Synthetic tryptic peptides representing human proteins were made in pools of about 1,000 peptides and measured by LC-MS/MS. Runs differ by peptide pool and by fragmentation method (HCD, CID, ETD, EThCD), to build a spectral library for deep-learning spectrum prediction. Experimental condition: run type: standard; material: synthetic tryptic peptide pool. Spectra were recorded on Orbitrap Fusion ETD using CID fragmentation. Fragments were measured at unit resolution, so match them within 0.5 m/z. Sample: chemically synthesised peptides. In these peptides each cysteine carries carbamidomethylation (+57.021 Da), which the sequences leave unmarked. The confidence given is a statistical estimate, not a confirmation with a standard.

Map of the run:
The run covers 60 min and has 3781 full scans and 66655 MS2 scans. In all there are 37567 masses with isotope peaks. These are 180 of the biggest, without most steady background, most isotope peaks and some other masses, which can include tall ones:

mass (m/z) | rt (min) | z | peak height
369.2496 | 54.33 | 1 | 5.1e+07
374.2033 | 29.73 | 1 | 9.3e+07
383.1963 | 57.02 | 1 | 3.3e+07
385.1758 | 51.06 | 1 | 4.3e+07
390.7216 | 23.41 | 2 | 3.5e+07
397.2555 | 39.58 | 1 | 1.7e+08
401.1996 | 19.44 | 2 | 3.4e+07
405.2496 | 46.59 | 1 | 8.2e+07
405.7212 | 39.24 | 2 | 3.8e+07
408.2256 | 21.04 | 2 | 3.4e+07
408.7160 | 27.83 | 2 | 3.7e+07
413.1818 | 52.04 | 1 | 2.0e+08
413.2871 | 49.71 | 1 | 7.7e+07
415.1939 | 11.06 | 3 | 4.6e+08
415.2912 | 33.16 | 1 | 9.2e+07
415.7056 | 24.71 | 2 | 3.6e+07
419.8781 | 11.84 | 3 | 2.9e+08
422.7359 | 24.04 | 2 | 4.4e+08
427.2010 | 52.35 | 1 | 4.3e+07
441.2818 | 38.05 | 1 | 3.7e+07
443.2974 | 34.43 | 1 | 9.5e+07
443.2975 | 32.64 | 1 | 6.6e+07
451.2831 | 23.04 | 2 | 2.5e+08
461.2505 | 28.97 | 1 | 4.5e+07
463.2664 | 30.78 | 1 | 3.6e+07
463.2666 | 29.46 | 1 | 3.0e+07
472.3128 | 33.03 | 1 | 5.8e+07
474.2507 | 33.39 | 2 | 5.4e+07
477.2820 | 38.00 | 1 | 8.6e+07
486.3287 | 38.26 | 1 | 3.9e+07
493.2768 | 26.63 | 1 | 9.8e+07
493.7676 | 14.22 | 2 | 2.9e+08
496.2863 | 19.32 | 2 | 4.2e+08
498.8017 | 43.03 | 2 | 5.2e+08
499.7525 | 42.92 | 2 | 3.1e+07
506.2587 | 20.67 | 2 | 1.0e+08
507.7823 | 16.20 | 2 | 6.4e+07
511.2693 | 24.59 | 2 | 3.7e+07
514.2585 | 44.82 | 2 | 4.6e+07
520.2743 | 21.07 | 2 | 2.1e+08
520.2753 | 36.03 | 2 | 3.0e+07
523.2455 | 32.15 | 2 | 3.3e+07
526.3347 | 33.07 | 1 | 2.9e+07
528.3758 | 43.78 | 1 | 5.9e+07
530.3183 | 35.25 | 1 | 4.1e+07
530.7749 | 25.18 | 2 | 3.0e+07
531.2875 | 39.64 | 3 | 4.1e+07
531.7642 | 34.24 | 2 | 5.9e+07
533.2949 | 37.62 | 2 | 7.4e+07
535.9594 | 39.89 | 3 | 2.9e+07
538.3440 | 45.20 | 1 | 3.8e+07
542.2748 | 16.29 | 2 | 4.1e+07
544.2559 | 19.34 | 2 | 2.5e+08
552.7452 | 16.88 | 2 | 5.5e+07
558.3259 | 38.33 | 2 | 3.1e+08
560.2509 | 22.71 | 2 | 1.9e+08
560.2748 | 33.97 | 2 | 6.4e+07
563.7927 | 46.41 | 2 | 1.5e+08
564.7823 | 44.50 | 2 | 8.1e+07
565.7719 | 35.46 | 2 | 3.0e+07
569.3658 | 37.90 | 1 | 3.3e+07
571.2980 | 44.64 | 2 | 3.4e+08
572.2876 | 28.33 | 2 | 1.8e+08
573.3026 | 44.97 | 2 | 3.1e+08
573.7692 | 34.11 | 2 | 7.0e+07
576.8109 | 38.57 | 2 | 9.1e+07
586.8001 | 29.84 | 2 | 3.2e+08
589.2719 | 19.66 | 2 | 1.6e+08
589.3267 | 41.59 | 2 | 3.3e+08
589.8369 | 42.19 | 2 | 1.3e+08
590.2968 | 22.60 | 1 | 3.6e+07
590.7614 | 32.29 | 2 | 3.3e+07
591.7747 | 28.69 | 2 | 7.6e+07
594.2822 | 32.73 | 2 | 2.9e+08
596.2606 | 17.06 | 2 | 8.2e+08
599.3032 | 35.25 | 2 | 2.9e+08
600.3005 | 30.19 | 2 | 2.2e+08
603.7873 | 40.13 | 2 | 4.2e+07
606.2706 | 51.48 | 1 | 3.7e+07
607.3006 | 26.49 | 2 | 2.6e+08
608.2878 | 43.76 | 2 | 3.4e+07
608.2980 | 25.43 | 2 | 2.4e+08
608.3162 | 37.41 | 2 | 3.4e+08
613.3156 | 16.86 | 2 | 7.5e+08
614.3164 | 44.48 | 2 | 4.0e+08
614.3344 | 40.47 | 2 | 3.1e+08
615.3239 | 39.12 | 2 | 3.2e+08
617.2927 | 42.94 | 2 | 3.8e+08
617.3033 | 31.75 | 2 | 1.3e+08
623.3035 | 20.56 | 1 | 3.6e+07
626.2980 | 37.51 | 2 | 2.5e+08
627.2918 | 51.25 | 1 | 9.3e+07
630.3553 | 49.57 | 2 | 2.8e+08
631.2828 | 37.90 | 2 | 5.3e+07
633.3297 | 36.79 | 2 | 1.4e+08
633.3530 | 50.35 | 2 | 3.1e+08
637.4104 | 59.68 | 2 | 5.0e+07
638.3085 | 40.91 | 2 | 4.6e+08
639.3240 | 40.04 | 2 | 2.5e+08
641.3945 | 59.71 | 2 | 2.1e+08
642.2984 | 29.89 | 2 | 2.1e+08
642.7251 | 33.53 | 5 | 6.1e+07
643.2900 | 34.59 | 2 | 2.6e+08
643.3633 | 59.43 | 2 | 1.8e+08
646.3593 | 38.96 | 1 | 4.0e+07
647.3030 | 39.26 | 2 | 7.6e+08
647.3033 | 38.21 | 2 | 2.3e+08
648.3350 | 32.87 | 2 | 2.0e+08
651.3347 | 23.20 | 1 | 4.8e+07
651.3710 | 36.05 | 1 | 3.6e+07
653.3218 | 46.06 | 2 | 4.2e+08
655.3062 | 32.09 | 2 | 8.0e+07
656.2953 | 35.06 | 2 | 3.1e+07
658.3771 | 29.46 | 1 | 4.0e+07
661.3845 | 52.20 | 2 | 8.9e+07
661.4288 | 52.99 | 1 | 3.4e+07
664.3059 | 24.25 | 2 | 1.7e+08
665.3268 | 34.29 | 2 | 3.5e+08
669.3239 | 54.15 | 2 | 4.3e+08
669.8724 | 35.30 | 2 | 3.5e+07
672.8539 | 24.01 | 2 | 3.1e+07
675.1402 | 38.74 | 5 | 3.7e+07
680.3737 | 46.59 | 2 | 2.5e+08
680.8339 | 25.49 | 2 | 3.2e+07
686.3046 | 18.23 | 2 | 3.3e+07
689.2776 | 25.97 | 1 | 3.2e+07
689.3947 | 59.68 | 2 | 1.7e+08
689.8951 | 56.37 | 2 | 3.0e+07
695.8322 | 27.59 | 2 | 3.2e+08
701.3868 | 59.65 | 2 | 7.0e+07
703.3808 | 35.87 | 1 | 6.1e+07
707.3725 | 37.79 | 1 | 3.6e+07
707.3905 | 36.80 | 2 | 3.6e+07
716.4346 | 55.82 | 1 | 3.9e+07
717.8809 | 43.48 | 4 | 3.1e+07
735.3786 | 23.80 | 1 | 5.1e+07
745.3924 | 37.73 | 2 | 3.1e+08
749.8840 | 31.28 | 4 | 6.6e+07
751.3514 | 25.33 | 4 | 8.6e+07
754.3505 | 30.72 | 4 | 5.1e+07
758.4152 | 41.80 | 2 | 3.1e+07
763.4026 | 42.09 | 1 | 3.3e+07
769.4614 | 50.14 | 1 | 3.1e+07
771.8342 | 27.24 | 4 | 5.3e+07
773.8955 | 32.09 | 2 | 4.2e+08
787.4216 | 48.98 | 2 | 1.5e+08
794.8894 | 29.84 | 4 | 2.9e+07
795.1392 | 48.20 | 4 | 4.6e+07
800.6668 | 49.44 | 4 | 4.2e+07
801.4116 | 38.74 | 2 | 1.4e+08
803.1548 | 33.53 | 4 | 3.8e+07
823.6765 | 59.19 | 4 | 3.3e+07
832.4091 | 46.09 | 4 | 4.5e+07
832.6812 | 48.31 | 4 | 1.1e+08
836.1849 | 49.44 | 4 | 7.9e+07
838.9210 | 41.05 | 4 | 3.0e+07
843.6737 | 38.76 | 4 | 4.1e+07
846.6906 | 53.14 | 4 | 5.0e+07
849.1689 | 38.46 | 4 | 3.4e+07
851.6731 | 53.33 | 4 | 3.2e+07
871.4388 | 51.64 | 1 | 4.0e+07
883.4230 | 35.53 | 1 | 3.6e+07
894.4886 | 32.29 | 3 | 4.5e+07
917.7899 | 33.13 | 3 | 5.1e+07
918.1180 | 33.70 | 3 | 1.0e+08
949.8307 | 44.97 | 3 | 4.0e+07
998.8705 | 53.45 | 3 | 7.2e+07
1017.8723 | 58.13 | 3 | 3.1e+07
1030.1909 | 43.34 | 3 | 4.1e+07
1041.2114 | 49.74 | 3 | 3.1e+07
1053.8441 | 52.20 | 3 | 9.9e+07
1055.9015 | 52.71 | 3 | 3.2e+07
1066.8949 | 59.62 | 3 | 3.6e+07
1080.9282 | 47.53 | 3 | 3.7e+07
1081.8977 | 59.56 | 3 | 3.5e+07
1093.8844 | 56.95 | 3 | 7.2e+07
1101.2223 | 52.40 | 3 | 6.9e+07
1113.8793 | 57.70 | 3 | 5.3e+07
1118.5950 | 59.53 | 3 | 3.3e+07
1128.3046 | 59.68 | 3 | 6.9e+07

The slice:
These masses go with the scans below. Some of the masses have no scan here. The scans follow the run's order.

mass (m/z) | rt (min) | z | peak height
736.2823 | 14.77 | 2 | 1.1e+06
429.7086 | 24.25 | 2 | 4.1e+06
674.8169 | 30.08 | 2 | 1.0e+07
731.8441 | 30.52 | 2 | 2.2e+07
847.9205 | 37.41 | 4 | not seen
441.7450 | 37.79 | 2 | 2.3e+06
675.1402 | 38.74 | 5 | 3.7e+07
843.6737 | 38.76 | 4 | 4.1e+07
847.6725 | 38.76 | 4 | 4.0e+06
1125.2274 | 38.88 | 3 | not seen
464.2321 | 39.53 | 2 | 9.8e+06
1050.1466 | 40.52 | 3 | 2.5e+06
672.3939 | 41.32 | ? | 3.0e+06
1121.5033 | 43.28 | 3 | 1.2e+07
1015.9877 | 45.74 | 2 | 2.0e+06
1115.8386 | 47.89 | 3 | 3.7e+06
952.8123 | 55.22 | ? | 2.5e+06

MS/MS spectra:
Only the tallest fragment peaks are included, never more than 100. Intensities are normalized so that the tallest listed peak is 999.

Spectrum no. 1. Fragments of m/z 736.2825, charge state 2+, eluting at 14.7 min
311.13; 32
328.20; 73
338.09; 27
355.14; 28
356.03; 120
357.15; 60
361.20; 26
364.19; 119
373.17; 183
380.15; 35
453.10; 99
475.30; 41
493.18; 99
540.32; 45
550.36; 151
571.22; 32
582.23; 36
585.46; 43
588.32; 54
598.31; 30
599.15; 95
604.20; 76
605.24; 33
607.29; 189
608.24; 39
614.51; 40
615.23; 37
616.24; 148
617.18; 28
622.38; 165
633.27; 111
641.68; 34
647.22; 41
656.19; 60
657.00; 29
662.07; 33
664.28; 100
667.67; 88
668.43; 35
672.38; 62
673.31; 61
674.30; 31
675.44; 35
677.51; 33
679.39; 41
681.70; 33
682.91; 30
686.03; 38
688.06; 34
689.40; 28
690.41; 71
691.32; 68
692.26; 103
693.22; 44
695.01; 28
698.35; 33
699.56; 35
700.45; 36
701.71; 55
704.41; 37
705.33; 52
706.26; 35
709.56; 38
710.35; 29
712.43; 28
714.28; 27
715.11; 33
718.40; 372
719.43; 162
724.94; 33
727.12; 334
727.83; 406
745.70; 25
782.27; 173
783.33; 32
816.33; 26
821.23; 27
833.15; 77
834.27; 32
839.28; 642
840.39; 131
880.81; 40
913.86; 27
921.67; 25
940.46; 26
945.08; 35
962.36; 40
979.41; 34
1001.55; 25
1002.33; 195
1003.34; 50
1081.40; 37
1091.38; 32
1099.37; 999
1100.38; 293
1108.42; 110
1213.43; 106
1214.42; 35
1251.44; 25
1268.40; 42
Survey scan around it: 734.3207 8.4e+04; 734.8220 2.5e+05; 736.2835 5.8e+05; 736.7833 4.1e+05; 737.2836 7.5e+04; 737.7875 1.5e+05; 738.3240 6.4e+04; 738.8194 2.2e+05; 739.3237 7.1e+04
What each peak is: {"y3": 364.19, "y4": 493.18, "y5": 622.38, "y6": 782.27, "y7": 839.28, "y8": 1002.33, "y9": 1099.37, "y9^2": 550.36, "y10": 1213.43, "y10^2": 607.29, "y11^2": 664.28, "b4": 373.17, "b6": 633.27, "b7": 690.41, "b9": 979.41, "b10": 1108.42, "b11": 1268.40, "y5-H2O": 604.20, "y9-H2O": 1081.40, "b4-H2O": 355.14, "b4-NH3": 356.03, "b5-NH3": 453.10, "b6-H2O": 615.23, "b6-NH3": 616.24, "b9-NH3": 962.36, "b10-NH3": 1091.38, "b11-NH3": 1251.44, "p-H2O^2": 727.12, "b6-NH3+i": 617.18, "y6+i": 783.33, "y7+i": 840.39, "y8+i": 1003.34, "y9+i": 1100.38, "y10+i": 1214.42}
Top candidate: SGNNPYGCEECGK
Assignment confidence: almost certain
Not ruled out: none

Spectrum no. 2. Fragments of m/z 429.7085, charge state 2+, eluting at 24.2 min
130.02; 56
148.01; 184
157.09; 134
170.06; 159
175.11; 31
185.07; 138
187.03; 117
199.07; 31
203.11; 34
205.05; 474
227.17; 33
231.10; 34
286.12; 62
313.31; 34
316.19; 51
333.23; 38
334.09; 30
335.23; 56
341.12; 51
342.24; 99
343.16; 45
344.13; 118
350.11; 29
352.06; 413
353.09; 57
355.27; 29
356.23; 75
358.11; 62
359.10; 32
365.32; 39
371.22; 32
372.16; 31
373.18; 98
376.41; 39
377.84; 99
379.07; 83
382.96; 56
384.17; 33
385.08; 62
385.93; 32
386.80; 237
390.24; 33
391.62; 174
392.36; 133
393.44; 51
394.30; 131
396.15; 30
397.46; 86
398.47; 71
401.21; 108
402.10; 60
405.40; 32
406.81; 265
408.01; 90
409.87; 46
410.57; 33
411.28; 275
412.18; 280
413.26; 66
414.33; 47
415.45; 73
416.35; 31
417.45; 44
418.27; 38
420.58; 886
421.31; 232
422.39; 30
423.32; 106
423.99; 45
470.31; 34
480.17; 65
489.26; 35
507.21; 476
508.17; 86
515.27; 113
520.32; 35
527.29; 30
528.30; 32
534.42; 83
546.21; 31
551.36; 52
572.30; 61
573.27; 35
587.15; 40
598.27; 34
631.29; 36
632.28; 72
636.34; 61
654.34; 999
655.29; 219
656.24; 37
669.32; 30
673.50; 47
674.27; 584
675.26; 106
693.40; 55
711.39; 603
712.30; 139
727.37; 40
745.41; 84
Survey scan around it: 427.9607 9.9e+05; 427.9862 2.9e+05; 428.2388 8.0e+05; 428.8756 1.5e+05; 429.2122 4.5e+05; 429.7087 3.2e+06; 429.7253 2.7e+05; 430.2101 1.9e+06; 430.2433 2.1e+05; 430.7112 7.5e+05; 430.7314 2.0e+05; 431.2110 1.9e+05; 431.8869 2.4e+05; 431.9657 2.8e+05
What each peak is: {"y1": 148.01, "y2": 205.05, "y3": 352.06, "y5": 480.17, "y7": 674.27, "y8^2": 394.30, "b2": 185.07, "b6": 507.21, "b7": 654.34, "b8": 711.39, "y1-H2O": 130.02, "y2-H2O": 187.03, "b6-H2O": 489.26, "b7-H2O": 636.34, "b8-H2O": 693.40, "a2": 157.09, "p-H2O^2": 420.58, "y3+i": 353.09, "b6+i": 508.17, "b7+i": 655.29, "y7+i": 675.26, "b8+i": 712.30}
Top candidate: ALGHGAFGE
Assignment confidence: almost certain
Not ruled out: none

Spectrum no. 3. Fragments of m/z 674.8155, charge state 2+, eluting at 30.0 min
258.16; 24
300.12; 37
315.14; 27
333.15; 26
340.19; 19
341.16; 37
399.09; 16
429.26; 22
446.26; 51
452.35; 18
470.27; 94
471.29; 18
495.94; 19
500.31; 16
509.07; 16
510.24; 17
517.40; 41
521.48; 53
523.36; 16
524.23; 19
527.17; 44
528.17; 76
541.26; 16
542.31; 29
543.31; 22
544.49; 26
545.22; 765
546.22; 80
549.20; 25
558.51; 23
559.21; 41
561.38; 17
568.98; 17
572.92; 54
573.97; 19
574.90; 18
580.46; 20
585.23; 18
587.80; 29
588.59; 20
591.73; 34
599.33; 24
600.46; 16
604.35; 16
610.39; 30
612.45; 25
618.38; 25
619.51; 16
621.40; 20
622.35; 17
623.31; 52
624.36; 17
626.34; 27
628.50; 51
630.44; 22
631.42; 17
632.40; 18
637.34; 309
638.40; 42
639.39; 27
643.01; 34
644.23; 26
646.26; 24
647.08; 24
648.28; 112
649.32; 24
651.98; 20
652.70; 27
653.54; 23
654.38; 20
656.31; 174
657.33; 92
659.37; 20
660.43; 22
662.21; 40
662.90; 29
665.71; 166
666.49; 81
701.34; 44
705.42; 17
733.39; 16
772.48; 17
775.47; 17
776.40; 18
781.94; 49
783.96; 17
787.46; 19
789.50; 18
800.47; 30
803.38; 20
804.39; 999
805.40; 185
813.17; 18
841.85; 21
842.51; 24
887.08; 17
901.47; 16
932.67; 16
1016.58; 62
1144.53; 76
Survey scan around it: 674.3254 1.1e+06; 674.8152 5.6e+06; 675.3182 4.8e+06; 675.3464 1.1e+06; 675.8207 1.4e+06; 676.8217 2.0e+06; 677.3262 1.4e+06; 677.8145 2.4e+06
What each peak is: {"y3": 333.15, "y5": 545.22, "y7": 701.34, "y8": 800.47, "b5": 549.20, "b6": 648.28, "b8": 804.39, "b10": 1016.58, "b12^2": 637.34, "y3-H2O": 315.14, "y5-H2O": 527.17, "y5-NH3": 528.17, "y6-H2O": 626.34, "p-H2O^2": 665.71, "y5+i": 546.22, "b6+i": 649.32, "b8+i": 805.40}
Top candidate: WPHGAVGVPDQEG
Assignment confidence: almost certain
Not ruled out: none

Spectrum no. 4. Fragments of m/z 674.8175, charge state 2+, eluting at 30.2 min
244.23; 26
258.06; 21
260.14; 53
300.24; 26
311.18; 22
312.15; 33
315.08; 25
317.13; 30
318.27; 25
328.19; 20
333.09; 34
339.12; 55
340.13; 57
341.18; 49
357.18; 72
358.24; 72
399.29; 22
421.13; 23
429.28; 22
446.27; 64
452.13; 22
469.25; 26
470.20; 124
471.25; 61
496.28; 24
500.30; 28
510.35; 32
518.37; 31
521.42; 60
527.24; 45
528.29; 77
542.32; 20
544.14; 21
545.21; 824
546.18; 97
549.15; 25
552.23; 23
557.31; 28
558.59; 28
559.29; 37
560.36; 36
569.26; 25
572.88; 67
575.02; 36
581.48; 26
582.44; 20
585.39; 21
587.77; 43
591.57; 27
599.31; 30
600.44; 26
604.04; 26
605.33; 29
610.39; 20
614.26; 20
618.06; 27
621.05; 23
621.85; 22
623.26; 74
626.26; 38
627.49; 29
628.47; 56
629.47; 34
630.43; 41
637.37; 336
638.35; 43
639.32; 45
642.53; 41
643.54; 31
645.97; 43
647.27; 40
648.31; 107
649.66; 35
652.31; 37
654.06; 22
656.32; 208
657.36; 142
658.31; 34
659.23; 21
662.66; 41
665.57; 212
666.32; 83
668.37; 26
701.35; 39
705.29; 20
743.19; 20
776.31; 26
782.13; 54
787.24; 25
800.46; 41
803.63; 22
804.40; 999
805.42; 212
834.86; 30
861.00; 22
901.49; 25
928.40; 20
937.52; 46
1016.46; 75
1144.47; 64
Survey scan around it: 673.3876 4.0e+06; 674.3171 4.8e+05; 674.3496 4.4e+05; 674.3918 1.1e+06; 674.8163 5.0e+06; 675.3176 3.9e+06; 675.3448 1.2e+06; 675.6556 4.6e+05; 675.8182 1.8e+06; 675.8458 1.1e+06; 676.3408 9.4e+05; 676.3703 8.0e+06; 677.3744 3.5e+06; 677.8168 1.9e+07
The same precursor as scan 3 and at about the same time. Recurring here: that scan's b6, b8, b10, b12^2, y3, y5, y7 and y8.
What each peak is: {"y3": 333.09, "y5": 545.21, "y7": 701.35, "y8": 800.46, "y10": 928.40, "b3": 421.13, "b5": 549.15, "b6": 648.31, "b7": 705.29, "b8": 804.40, "b9": 901.49, "b10": 1016.46, "b12^2": 637.37, "y3-H2O": 315.08, "y6-H2O": 626.26, "p-H2O^2": 665.57, "y5+i": 546.18, "b8+i": 805.42}
Top candidate: WPHGAVGVPDQEG
Assignment confidence: almost certain
Not ruled out: none

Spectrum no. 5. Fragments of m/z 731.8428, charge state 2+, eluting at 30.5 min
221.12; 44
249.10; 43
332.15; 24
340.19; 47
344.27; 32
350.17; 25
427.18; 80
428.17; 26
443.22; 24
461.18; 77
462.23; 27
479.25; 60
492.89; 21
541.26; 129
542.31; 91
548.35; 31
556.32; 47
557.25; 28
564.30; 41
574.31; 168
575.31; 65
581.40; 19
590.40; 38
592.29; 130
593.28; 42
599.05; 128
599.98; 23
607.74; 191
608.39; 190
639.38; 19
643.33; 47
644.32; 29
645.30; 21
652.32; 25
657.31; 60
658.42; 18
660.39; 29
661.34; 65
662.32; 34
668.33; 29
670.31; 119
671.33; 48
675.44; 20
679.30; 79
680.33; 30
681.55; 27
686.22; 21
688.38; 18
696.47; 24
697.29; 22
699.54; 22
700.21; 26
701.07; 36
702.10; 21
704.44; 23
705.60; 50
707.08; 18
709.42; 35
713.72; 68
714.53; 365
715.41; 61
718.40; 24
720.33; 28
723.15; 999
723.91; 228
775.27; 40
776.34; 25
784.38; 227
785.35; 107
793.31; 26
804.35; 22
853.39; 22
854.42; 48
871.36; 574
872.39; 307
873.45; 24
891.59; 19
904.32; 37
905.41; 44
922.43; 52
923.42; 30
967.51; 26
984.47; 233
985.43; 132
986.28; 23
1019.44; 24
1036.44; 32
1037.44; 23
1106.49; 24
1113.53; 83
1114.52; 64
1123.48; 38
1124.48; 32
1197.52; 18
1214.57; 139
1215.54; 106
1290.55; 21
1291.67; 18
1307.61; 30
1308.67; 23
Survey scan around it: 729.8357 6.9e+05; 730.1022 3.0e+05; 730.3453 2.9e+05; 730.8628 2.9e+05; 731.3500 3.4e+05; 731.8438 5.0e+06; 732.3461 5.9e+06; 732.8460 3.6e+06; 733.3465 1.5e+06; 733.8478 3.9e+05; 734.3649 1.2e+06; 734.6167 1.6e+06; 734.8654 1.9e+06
What each peak is: {"y3": 340.19, "y4": 427.18, "y5": 541.26, "y6": 670.31, "y7": 784.38, "y8": 871.36, "y9": 984.47, "y10": 1113.53, "y11": 1214.57, "y11^2": 607.74, "b2": 249.10, "b3": 350.17, "b4": 479.25, "b5": 592.29, "b6": 679.30, "b7": 793.31, "b8": 922.43, "b9": 1036.44, "b10": 1123.48, "b12": 1307.61, "y6-H2O": 652.32, "y8-H2O": 853.39, "y8-NH3": 854.42, "y9-NH3": 967.51, "y11-NH3": 1197.52, "y11-H2O^2": 599.05, "b3-H2O": 332.15, "b4-H2O": 461.18, "b5-H2O": 574.31, "b6-H2O": 661.34, "b7-H2O": 775.27, "b8-H2O": 904.32, "b8-NH3": 905.41, "b9-NH3": 1019.44, "b10-NH3": 1106.49, "b12-NH3": 1290.55, "a2": 221.12, "a5": 564.30, "p-H2O^2": 723.15, "y4+i": 428.17, "b5+i": 593.28, "b6-H2O+i": 662.32, "y6+i": 671.33, "b6+i": 680.33, "y7+i": 785.35, "y8+i": 872.39, "b8+i": 923.42, "y9+i": 985.43, "b9+i": 1037.44, "y10+i": 1114.52, "b10+i": 1124.48, "y11+i": 1215.54, "b12-NH3+i": 1291.67, "b12+i": 1308.67}
Top candidate: TFTELSNENSALH
Assignment confidence: almost certain
Not ruled out: none

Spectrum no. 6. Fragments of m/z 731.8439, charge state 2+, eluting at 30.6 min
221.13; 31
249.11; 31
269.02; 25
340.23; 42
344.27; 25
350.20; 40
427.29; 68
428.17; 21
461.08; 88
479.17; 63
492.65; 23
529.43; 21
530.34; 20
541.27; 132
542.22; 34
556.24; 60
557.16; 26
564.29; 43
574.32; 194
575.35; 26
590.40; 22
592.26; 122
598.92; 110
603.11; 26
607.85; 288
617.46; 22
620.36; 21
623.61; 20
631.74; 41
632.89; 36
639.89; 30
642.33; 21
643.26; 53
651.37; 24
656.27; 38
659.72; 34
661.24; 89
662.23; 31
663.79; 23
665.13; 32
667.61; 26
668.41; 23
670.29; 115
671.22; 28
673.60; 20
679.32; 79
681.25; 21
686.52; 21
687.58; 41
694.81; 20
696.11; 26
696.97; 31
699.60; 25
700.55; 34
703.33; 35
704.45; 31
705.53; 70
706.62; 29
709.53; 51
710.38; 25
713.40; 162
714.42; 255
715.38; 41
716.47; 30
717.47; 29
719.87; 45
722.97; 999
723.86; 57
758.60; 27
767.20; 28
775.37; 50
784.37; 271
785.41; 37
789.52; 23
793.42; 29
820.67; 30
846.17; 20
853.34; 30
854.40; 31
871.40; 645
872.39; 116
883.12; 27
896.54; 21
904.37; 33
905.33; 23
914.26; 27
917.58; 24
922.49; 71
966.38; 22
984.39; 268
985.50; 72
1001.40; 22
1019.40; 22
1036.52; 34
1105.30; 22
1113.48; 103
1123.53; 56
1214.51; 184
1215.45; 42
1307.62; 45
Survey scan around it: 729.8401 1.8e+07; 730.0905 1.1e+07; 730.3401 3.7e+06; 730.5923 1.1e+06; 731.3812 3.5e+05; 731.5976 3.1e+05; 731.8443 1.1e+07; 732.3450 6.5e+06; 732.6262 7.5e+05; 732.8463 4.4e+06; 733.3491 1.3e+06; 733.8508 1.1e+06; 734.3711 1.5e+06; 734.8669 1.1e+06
Same precursor as scan 5 and at about the same time. Recurring here: scan 5's y5, y6, y7, y8, y9, y10, y11 and y11^2.
What each peak is: {"y3": 340.23, "y4": 427.29, "y5": 541.27, "y6": 670.29, "y7": 784.37, "y8": 871.40, "y9": 984.39, "y10": 1113.48, "y11": 1214.51, "y11^2": 607.85, "b2": 249.11, "b3": 350.20, "b4": 479.17, "b5": 592.26, "b6": 679.32, "b7": 793.42, "b8": 922.49, "b9": 1036.52, "b10": 1123.53, "b12": 1307.62, "y8-H2O": 853.34, "y8-NH3": 854.40, "y11-H2O^2": 598.92, "b4-H2O": 461.08, "b5-H2O": 574.32, "b6-H2O": 661.24, "b7-H2O": 775.37, "b8-H2O": 904.37, "b9-NH3": 1019.40, "a2": 221.13, "a5": 564.29, "p-H2O^2": 722.97, "y4+i": 428.17, "y5+i": 542.22, "b5-H2O+i": 575.35, "b6-H2O+i": 662.23, "y6+i": 671.22, "y7+i": 785.41, "y8+i": 872.39, "y9+i": 985.50, "y11+i": 1215.45}
Top candidate: TFTELSNENSALH
Assignment confidence: almost certain
Not ruled out: none

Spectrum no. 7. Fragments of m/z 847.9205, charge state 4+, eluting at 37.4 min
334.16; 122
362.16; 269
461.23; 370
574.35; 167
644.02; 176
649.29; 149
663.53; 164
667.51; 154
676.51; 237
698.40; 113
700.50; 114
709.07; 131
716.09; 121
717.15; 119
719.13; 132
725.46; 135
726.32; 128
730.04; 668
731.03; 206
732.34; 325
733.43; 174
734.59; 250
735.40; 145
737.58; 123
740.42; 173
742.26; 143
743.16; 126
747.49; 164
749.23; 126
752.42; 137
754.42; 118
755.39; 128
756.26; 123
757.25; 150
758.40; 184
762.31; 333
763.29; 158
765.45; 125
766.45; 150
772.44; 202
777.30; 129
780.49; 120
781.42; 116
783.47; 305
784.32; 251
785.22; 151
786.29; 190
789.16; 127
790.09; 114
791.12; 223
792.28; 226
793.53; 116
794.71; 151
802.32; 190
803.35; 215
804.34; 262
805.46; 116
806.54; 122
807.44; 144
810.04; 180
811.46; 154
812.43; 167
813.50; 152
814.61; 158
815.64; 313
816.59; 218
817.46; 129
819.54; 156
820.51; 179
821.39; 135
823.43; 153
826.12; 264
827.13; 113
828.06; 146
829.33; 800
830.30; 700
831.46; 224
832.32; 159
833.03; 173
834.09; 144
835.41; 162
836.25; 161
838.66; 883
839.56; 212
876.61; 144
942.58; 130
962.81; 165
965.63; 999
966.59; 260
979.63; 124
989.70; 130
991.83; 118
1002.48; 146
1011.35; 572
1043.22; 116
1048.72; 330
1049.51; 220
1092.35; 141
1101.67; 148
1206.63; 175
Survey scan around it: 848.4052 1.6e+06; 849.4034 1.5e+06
What each peak is: {"y6": 762.31, "y12^2": 730.04, "b7": 777.30, "b14^2": 719.13, "b15^2": 783.47, "b18^2": 965.63, "b23^3": 838.66, "y5 or b6": 649.29, "y6+i": 763.29}
Top candidate: M[Oxidation]HVPAPKLALPGHAESYNPPPEYLLSEEER isolated at M+1
Assignment confidence: about even
Not ruled out: M[Oxidation]HVPAPKLALPGHAESYN[Deamidated]PPPEYLLSEEER, less likely; M[Oxidation]HVPAPKLALPGHAESYNPPPEYLLSEEER[Deamidated], less likely

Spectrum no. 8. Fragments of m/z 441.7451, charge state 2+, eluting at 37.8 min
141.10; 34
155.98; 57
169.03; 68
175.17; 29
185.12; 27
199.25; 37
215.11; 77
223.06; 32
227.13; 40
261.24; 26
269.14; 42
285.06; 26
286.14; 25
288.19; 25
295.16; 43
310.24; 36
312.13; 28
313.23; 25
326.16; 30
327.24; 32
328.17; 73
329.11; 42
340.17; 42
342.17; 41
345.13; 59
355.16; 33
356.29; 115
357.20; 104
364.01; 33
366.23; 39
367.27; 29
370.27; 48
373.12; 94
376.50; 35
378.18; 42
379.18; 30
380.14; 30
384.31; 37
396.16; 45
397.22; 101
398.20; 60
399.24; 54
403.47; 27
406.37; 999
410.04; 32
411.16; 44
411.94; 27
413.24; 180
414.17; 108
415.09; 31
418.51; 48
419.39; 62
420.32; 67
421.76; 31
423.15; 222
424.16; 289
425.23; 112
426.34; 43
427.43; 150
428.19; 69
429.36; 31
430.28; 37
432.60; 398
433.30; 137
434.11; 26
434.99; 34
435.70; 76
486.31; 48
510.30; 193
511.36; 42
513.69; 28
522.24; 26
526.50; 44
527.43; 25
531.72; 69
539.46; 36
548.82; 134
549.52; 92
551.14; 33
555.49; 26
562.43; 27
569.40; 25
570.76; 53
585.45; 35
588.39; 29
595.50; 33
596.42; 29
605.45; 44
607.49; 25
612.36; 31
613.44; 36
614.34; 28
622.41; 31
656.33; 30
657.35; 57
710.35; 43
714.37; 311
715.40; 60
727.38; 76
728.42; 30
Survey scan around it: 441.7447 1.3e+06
What each peak is: {"y1": 155.98, "y2": 269.14, "y3": 397.22, "y4": 510.30, "y5": 657.35, "y6": 714.37, "y7^2": 406.37, "b2": 169.03, "b4": 373.12, "b5": 486.31, "b7": 727.38, "b4-H2O": 355.16, "b7-NH3": 710.35, "a2": 141.10, "p-H2O^2": 432.60, "y4+i": 511.36, "y6+i": 715.40, "b7+i": 728.42}
Top candidate: APGFLQLH
Assignment confidence: almost certain
Not ruled out: none

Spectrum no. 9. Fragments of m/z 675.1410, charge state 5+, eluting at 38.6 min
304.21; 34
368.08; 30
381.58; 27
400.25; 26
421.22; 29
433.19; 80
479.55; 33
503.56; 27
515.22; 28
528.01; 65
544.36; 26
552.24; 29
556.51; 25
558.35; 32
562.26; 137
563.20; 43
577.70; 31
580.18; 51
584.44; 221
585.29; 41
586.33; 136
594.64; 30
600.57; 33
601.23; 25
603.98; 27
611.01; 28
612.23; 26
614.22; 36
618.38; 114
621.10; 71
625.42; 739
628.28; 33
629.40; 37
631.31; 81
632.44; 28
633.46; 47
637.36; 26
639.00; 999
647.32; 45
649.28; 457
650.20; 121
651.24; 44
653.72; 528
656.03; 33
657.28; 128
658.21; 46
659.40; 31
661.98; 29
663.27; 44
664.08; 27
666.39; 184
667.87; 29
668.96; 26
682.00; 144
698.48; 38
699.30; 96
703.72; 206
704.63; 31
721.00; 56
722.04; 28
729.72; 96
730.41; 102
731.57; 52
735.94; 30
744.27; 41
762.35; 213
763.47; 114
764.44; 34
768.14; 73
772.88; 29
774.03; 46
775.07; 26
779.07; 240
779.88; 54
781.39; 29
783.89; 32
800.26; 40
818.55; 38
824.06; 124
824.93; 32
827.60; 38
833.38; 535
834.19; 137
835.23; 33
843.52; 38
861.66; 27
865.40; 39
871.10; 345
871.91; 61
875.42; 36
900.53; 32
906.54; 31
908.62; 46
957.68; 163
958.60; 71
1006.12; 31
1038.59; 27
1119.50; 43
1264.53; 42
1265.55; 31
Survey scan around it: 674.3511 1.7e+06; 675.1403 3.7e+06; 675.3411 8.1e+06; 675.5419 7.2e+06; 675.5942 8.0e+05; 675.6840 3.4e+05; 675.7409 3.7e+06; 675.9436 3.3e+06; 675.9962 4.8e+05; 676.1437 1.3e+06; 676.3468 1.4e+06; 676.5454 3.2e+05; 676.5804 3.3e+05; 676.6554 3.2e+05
What each peak is: {"y2": 304.21, "y3": 433.19, "y4": 562.26, "y5": 649.28, "y6": 762.35, "y7": 875.42, "y8": 1038.59, "y9^2": 584.44, "y10": 1264.53, "b3": 368.08, "b18^2": 957.68, "b18^3": 639.00, "b20^3": 703.72, "b22^3": 779.07, "y5-H2O": 631.31, "y12^2 or b21-H2O^3": 729.72, "b23^3 or y22^3": 833.38, "b24^3 or y23^3": 871.10, "y4+i": 563.20, "y5-H2O+i": 632.44, "y5+i": 650.20, "y6+i": 763.47, "y10+i": 1265.55}
Top candidate: MHVPAPKLALPGHAESYNPPPEYLLSEEER
Assignment confidence: almost certain
Not ruled out: none

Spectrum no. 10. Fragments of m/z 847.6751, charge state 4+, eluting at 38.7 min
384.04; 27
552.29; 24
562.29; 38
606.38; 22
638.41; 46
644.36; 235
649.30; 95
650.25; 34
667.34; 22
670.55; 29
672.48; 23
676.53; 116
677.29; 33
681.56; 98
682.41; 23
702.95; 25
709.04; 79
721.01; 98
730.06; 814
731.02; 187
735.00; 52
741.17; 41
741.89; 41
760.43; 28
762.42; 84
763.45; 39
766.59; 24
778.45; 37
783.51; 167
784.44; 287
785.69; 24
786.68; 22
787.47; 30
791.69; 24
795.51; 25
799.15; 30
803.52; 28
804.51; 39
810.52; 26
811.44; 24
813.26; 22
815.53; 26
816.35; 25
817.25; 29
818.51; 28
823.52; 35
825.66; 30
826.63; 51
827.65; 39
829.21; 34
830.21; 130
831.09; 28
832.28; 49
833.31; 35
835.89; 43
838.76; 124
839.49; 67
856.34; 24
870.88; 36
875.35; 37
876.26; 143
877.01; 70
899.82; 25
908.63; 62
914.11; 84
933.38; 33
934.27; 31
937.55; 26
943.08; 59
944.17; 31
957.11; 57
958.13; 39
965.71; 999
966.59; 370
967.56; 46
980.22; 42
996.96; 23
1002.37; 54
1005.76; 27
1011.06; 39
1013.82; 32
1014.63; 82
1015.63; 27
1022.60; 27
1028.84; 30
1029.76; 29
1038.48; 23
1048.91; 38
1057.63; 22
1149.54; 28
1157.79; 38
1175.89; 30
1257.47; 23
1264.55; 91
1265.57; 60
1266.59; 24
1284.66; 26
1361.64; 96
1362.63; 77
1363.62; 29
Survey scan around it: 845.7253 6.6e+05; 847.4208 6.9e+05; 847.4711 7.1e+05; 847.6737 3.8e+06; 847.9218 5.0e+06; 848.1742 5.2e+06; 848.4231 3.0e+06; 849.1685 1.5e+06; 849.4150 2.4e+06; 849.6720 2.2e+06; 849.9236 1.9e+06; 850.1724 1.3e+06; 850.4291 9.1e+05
Against scan 9, this peptide measures about 16.00 Da heavier. The peaks in common include scan 9's y4, y6, y7, y8 and y10. Shifted by that mass, divided by the ion's charge: that scan's b18^2 to 965.71, b18^3 to 644.36, b22^3 to 784.44.
What each peak is: {"y4": 562.29, "y6": 762.42, "y7": 875.35, "y8": 1038.48, "y10": 1264.55, "y11": 1361.64, "y11^2": 681.56, "y12^2": 730.06, "b5": 552.29, "b15^2": 783.51, "b18^2": 965.71, "b18^3": 644.36, "b19^3": 676.53, "b22^3": 784.44, "b23^3": 838.76, "b24^3": 876.26, "y5 or b6": 649.30, "y18^3 or y12-H2O^2": 721.01, "y24^3 or b25^3": 914.11, "y6+i": 763.45, "y10+i": 1265.57, "y11+i": 1362.63}
Top candidate: M[Oxidation]HVPAPKLALPGHAESYNPPPEYLLSEEER
Assignment confidence: almost certain
Not ruled out: none

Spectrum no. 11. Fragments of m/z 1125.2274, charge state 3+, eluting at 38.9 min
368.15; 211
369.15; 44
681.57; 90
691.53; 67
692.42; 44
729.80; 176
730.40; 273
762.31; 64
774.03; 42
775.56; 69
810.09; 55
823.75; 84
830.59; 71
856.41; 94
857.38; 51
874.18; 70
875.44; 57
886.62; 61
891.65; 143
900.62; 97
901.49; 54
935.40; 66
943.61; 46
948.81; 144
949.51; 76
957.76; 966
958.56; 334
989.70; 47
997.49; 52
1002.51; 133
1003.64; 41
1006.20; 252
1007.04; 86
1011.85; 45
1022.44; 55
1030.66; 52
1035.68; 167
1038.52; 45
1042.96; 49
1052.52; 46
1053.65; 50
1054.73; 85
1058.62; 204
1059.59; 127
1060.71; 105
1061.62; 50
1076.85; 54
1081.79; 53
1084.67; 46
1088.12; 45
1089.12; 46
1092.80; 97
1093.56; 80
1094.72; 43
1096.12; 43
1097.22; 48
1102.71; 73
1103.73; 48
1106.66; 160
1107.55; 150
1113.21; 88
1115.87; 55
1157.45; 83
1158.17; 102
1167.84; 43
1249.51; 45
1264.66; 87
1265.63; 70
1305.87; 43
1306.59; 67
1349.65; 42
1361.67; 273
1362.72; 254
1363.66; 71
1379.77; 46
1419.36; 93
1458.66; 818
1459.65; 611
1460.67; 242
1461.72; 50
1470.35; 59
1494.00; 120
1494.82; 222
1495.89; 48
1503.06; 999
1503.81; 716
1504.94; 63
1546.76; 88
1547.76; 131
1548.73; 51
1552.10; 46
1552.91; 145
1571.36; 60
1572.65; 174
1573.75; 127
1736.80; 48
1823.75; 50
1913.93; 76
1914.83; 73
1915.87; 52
What each peak is: {"y6": 762.31, "y7": 875.44, "y8": 1038.52, "y10": 1264.66, "y11": 1361.67, "y11^2": 681.57, "y12": 1458.66, "y12^2": 729.80, "y13": 1573.75, "y14": 1736.80, "y15": 1823.75, "y20^2": 1158.17, "y25^2": 1419.36, "y27^2": 1503.06, "y27^3": 1002.51, "y28^2": 1552.91, "y28^3": 1035.68, "b3": 368.15, "b10": 1058.62, "b13": 1349.65, "b15^2": 775.56, "b17^2": 900.62, "b18^2": 957.76, "b8-H2O": 856.41, "b17-H2O^2": 891.65, "a10": 1030.66, "b3+i": 369.15, "b8-H2O+i": 857.38, "b10+i": 1059.59, "y10+i": 1265.63, "y12+i": 1459.65}
Top candidate: MHVPAPKLALPGHAESYN[Deamidated]PPPEYLLSEEER isolated at M+1
Assignment confidence: highly likely
Not ruled out: none

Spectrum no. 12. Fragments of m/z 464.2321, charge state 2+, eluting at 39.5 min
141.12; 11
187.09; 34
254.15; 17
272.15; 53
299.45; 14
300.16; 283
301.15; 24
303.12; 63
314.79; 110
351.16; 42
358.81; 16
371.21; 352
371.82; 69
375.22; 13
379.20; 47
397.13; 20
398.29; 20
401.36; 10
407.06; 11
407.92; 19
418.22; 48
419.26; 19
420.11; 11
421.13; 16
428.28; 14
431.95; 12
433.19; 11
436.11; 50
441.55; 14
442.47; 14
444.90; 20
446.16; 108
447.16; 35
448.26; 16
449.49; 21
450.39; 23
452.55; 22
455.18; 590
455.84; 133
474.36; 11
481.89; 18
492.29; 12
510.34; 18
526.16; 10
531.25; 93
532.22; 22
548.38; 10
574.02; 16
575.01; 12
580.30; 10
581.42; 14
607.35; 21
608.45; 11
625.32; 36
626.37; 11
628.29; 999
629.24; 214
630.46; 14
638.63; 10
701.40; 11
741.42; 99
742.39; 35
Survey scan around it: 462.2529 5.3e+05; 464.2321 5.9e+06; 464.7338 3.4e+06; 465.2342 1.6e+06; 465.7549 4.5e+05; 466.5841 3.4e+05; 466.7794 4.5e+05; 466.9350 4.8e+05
What each peak is: {"y2": 303.12, "y3": 418.22, "y4": 531.25, "y5": 628.29, "y5^2": 314.79, "y6": 741.42, "y6^2": 371.21, "b2": 187.09, "b3": 300.16, "b6": 625.32, "b4-H2O": 379.20, "b6-H2O": 607.35, "a3": 272.15, "p-H2O^2": 455.18, "y3+i": 419.26, "y4+i": 532.22, "b6-H2O+i": 608.45, "b6+i": 626.37, "y5+i": 629.24, "y6+i": 742.39}
Top candidate: ADLPLDFH
Assignment confidence: almost certain
Not ruled out: none

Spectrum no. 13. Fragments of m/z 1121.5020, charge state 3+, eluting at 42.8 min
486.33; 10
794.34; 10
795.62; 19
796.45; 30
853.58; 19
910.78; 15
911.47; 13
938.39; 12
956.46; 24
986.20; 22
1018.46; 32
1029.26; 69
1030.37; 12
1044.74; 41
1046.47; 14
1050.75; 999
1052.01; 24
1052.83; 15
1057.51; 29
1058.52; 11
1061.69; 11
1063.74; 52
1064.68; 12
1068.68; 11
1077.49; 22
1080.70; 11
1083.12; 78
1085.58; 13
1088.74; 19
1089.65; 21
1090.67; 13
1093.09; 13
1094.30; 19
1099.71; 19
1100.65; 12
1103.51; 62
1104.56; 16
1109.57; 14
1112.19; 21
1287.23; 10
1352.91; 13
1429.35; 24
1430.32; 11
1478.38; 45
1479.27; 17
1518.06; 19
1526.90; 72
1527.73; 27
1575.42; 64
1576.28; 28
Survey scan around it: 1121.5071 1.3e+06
What each peak is: {"y17^2": 1077.49, "y25^2": 1478.38, "y26^2": 1526.90, "y26^3": 1018.46, "y27^2": 1575.42, "y27^3": 1050.75, "y28^3": 1083.12}
Top candidate: DPPPPGTQGVVYFADDDNTYSRELFEEM[Oxidation]R isolated at M+1
Assignment confidence: about even
Not ruled out: DPPPPGTQ[Deamidated]GVVYFADDDNTYSRELFEEM[Oxidation]R, less likely; DPPPPGTQGVVYFADDDN[Deamidated]TYSRELFEEM[Oxidation]R, less likely

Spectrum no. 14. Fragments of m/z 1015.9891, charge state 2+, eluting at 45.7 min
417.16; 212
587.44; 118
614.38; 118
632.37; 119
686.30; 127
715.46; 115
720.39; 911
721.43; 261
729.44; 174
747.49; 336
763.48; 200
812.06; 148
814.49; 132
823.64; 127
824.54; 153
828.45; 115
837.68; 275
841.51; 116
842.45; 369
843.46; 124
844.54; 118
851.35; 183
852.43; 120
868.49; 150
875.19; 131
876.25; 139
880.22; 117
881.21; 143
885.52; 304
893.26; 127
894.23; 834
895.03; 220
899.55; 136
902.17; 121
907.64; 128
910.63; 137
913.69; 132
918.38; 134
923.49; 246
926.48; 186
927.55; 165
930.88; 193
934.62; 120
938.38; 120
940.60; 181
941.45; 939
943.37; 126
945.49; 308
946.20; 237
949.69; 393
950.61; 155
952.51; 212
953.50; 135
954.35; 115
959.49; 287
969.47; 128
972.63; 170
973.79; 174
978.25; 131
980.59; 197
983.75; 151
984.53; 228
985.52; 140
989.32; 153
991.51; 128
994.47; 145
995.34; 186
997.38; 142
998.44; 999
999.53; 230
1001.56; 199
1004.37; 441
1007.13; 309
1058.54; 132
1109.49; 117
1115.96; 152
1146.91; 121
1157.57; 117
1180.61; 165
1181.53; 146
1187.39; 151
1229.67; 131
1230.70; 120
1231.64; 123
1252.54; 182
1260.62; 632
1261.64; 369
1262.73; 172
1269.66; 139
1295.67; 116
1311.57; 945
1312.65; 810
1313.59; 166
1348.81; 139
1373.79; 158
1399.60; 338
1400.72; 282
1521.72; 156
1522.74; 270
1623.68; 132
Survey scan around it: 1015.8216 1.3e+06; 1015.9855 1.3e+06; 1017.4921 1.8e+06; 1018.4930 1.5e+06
What each peak is: {"y6": 720.39, "y7": 851.35, "y12": 1399.60, "y15^2": 894.23, "b6": 632.37, "b7": 729.44, "b9": 923.49, "b11": 1180.61, "b12": 1311.57, "b14": 1521.72, "b17^2": 949.69, "b16^2 or y15-H2O^2": 885.52, "y8 or y17^2": 980.59, "p-H2O^2": 1007.13, "y6+i": 721.43, "y7+i": 852.43, "b11+i": 1181.53, "b12+i": 1312.65, "y12+i": 1400.72}
Top candidate: AATFQLPGHQEMPLTFQD
Assignment confidence: almost certain
Not ruled out: none

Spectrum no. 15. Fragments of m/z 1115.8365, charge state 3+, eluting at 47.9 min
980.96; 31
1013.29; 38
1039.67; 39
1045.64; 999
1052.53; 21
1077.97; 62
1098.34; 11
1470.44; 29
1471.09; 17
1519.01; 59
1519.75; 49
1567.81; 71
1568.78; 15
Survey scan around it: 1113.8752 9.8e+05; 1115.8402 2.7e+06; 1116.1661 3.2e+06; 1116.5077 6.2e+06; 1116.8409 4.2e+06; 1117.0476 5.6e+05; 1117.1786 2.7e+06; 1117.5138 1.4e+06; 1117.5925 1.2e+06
What each peak is: {"y25^2": 1470.44, "y26^2": 1519.01, "b11": 1045.64}
Top candidate: DPPPPGTQGVVYFADDDNTYSRELFEEMR
Assignment confidence: about even
Not ruled out: none

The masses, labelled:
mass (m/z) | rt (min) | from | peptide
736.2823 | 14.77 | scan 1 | SGNNPYGCEECGK
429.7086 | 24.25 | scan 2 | ALGHGAFGE
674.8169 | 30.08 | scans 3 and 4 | WPHGAVGVPDQEG
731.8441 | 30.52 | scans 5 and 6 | TFTELSNENSALH
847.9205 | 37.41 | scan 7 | M[Oxidation]HVPAPKLALPGHAESYNPPPEYLLSEEER isolated at M+1 (only a guess)
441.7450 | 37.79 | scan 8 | APGFLQLH
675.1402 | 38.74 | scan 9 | MHVPAPKLALPGHAESYNPPPEYLLSEEER
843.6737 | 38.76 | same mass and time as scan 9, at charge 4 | MHVPAPKLALPGHAESYNPPPEYLLSEEER
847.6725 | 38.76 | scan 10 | M[Oxidation]HVPAPKLALPGHAESYNPPPEYLLSEEER
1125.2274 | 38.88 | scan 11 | MHVPAPKLALPGHAESYN[Deamidated]PPPEYLLSEEER isolated at M+1
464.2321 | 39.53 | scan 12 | ADLPLDFH
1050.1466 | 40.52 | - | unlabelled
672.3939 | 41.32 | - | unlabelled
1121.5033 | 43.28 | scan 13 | DPPPPGTQGVVYFADDDNTYSRELFEEM[Oxidation]R isolated at M+1 (only a guess)
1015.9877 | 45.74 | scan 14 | AATFQLPGHQEMPLTFQD
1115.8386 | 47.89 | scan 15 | DPPPPGTQGVVYFADDDNTYSRELFEEMR (uncertain)
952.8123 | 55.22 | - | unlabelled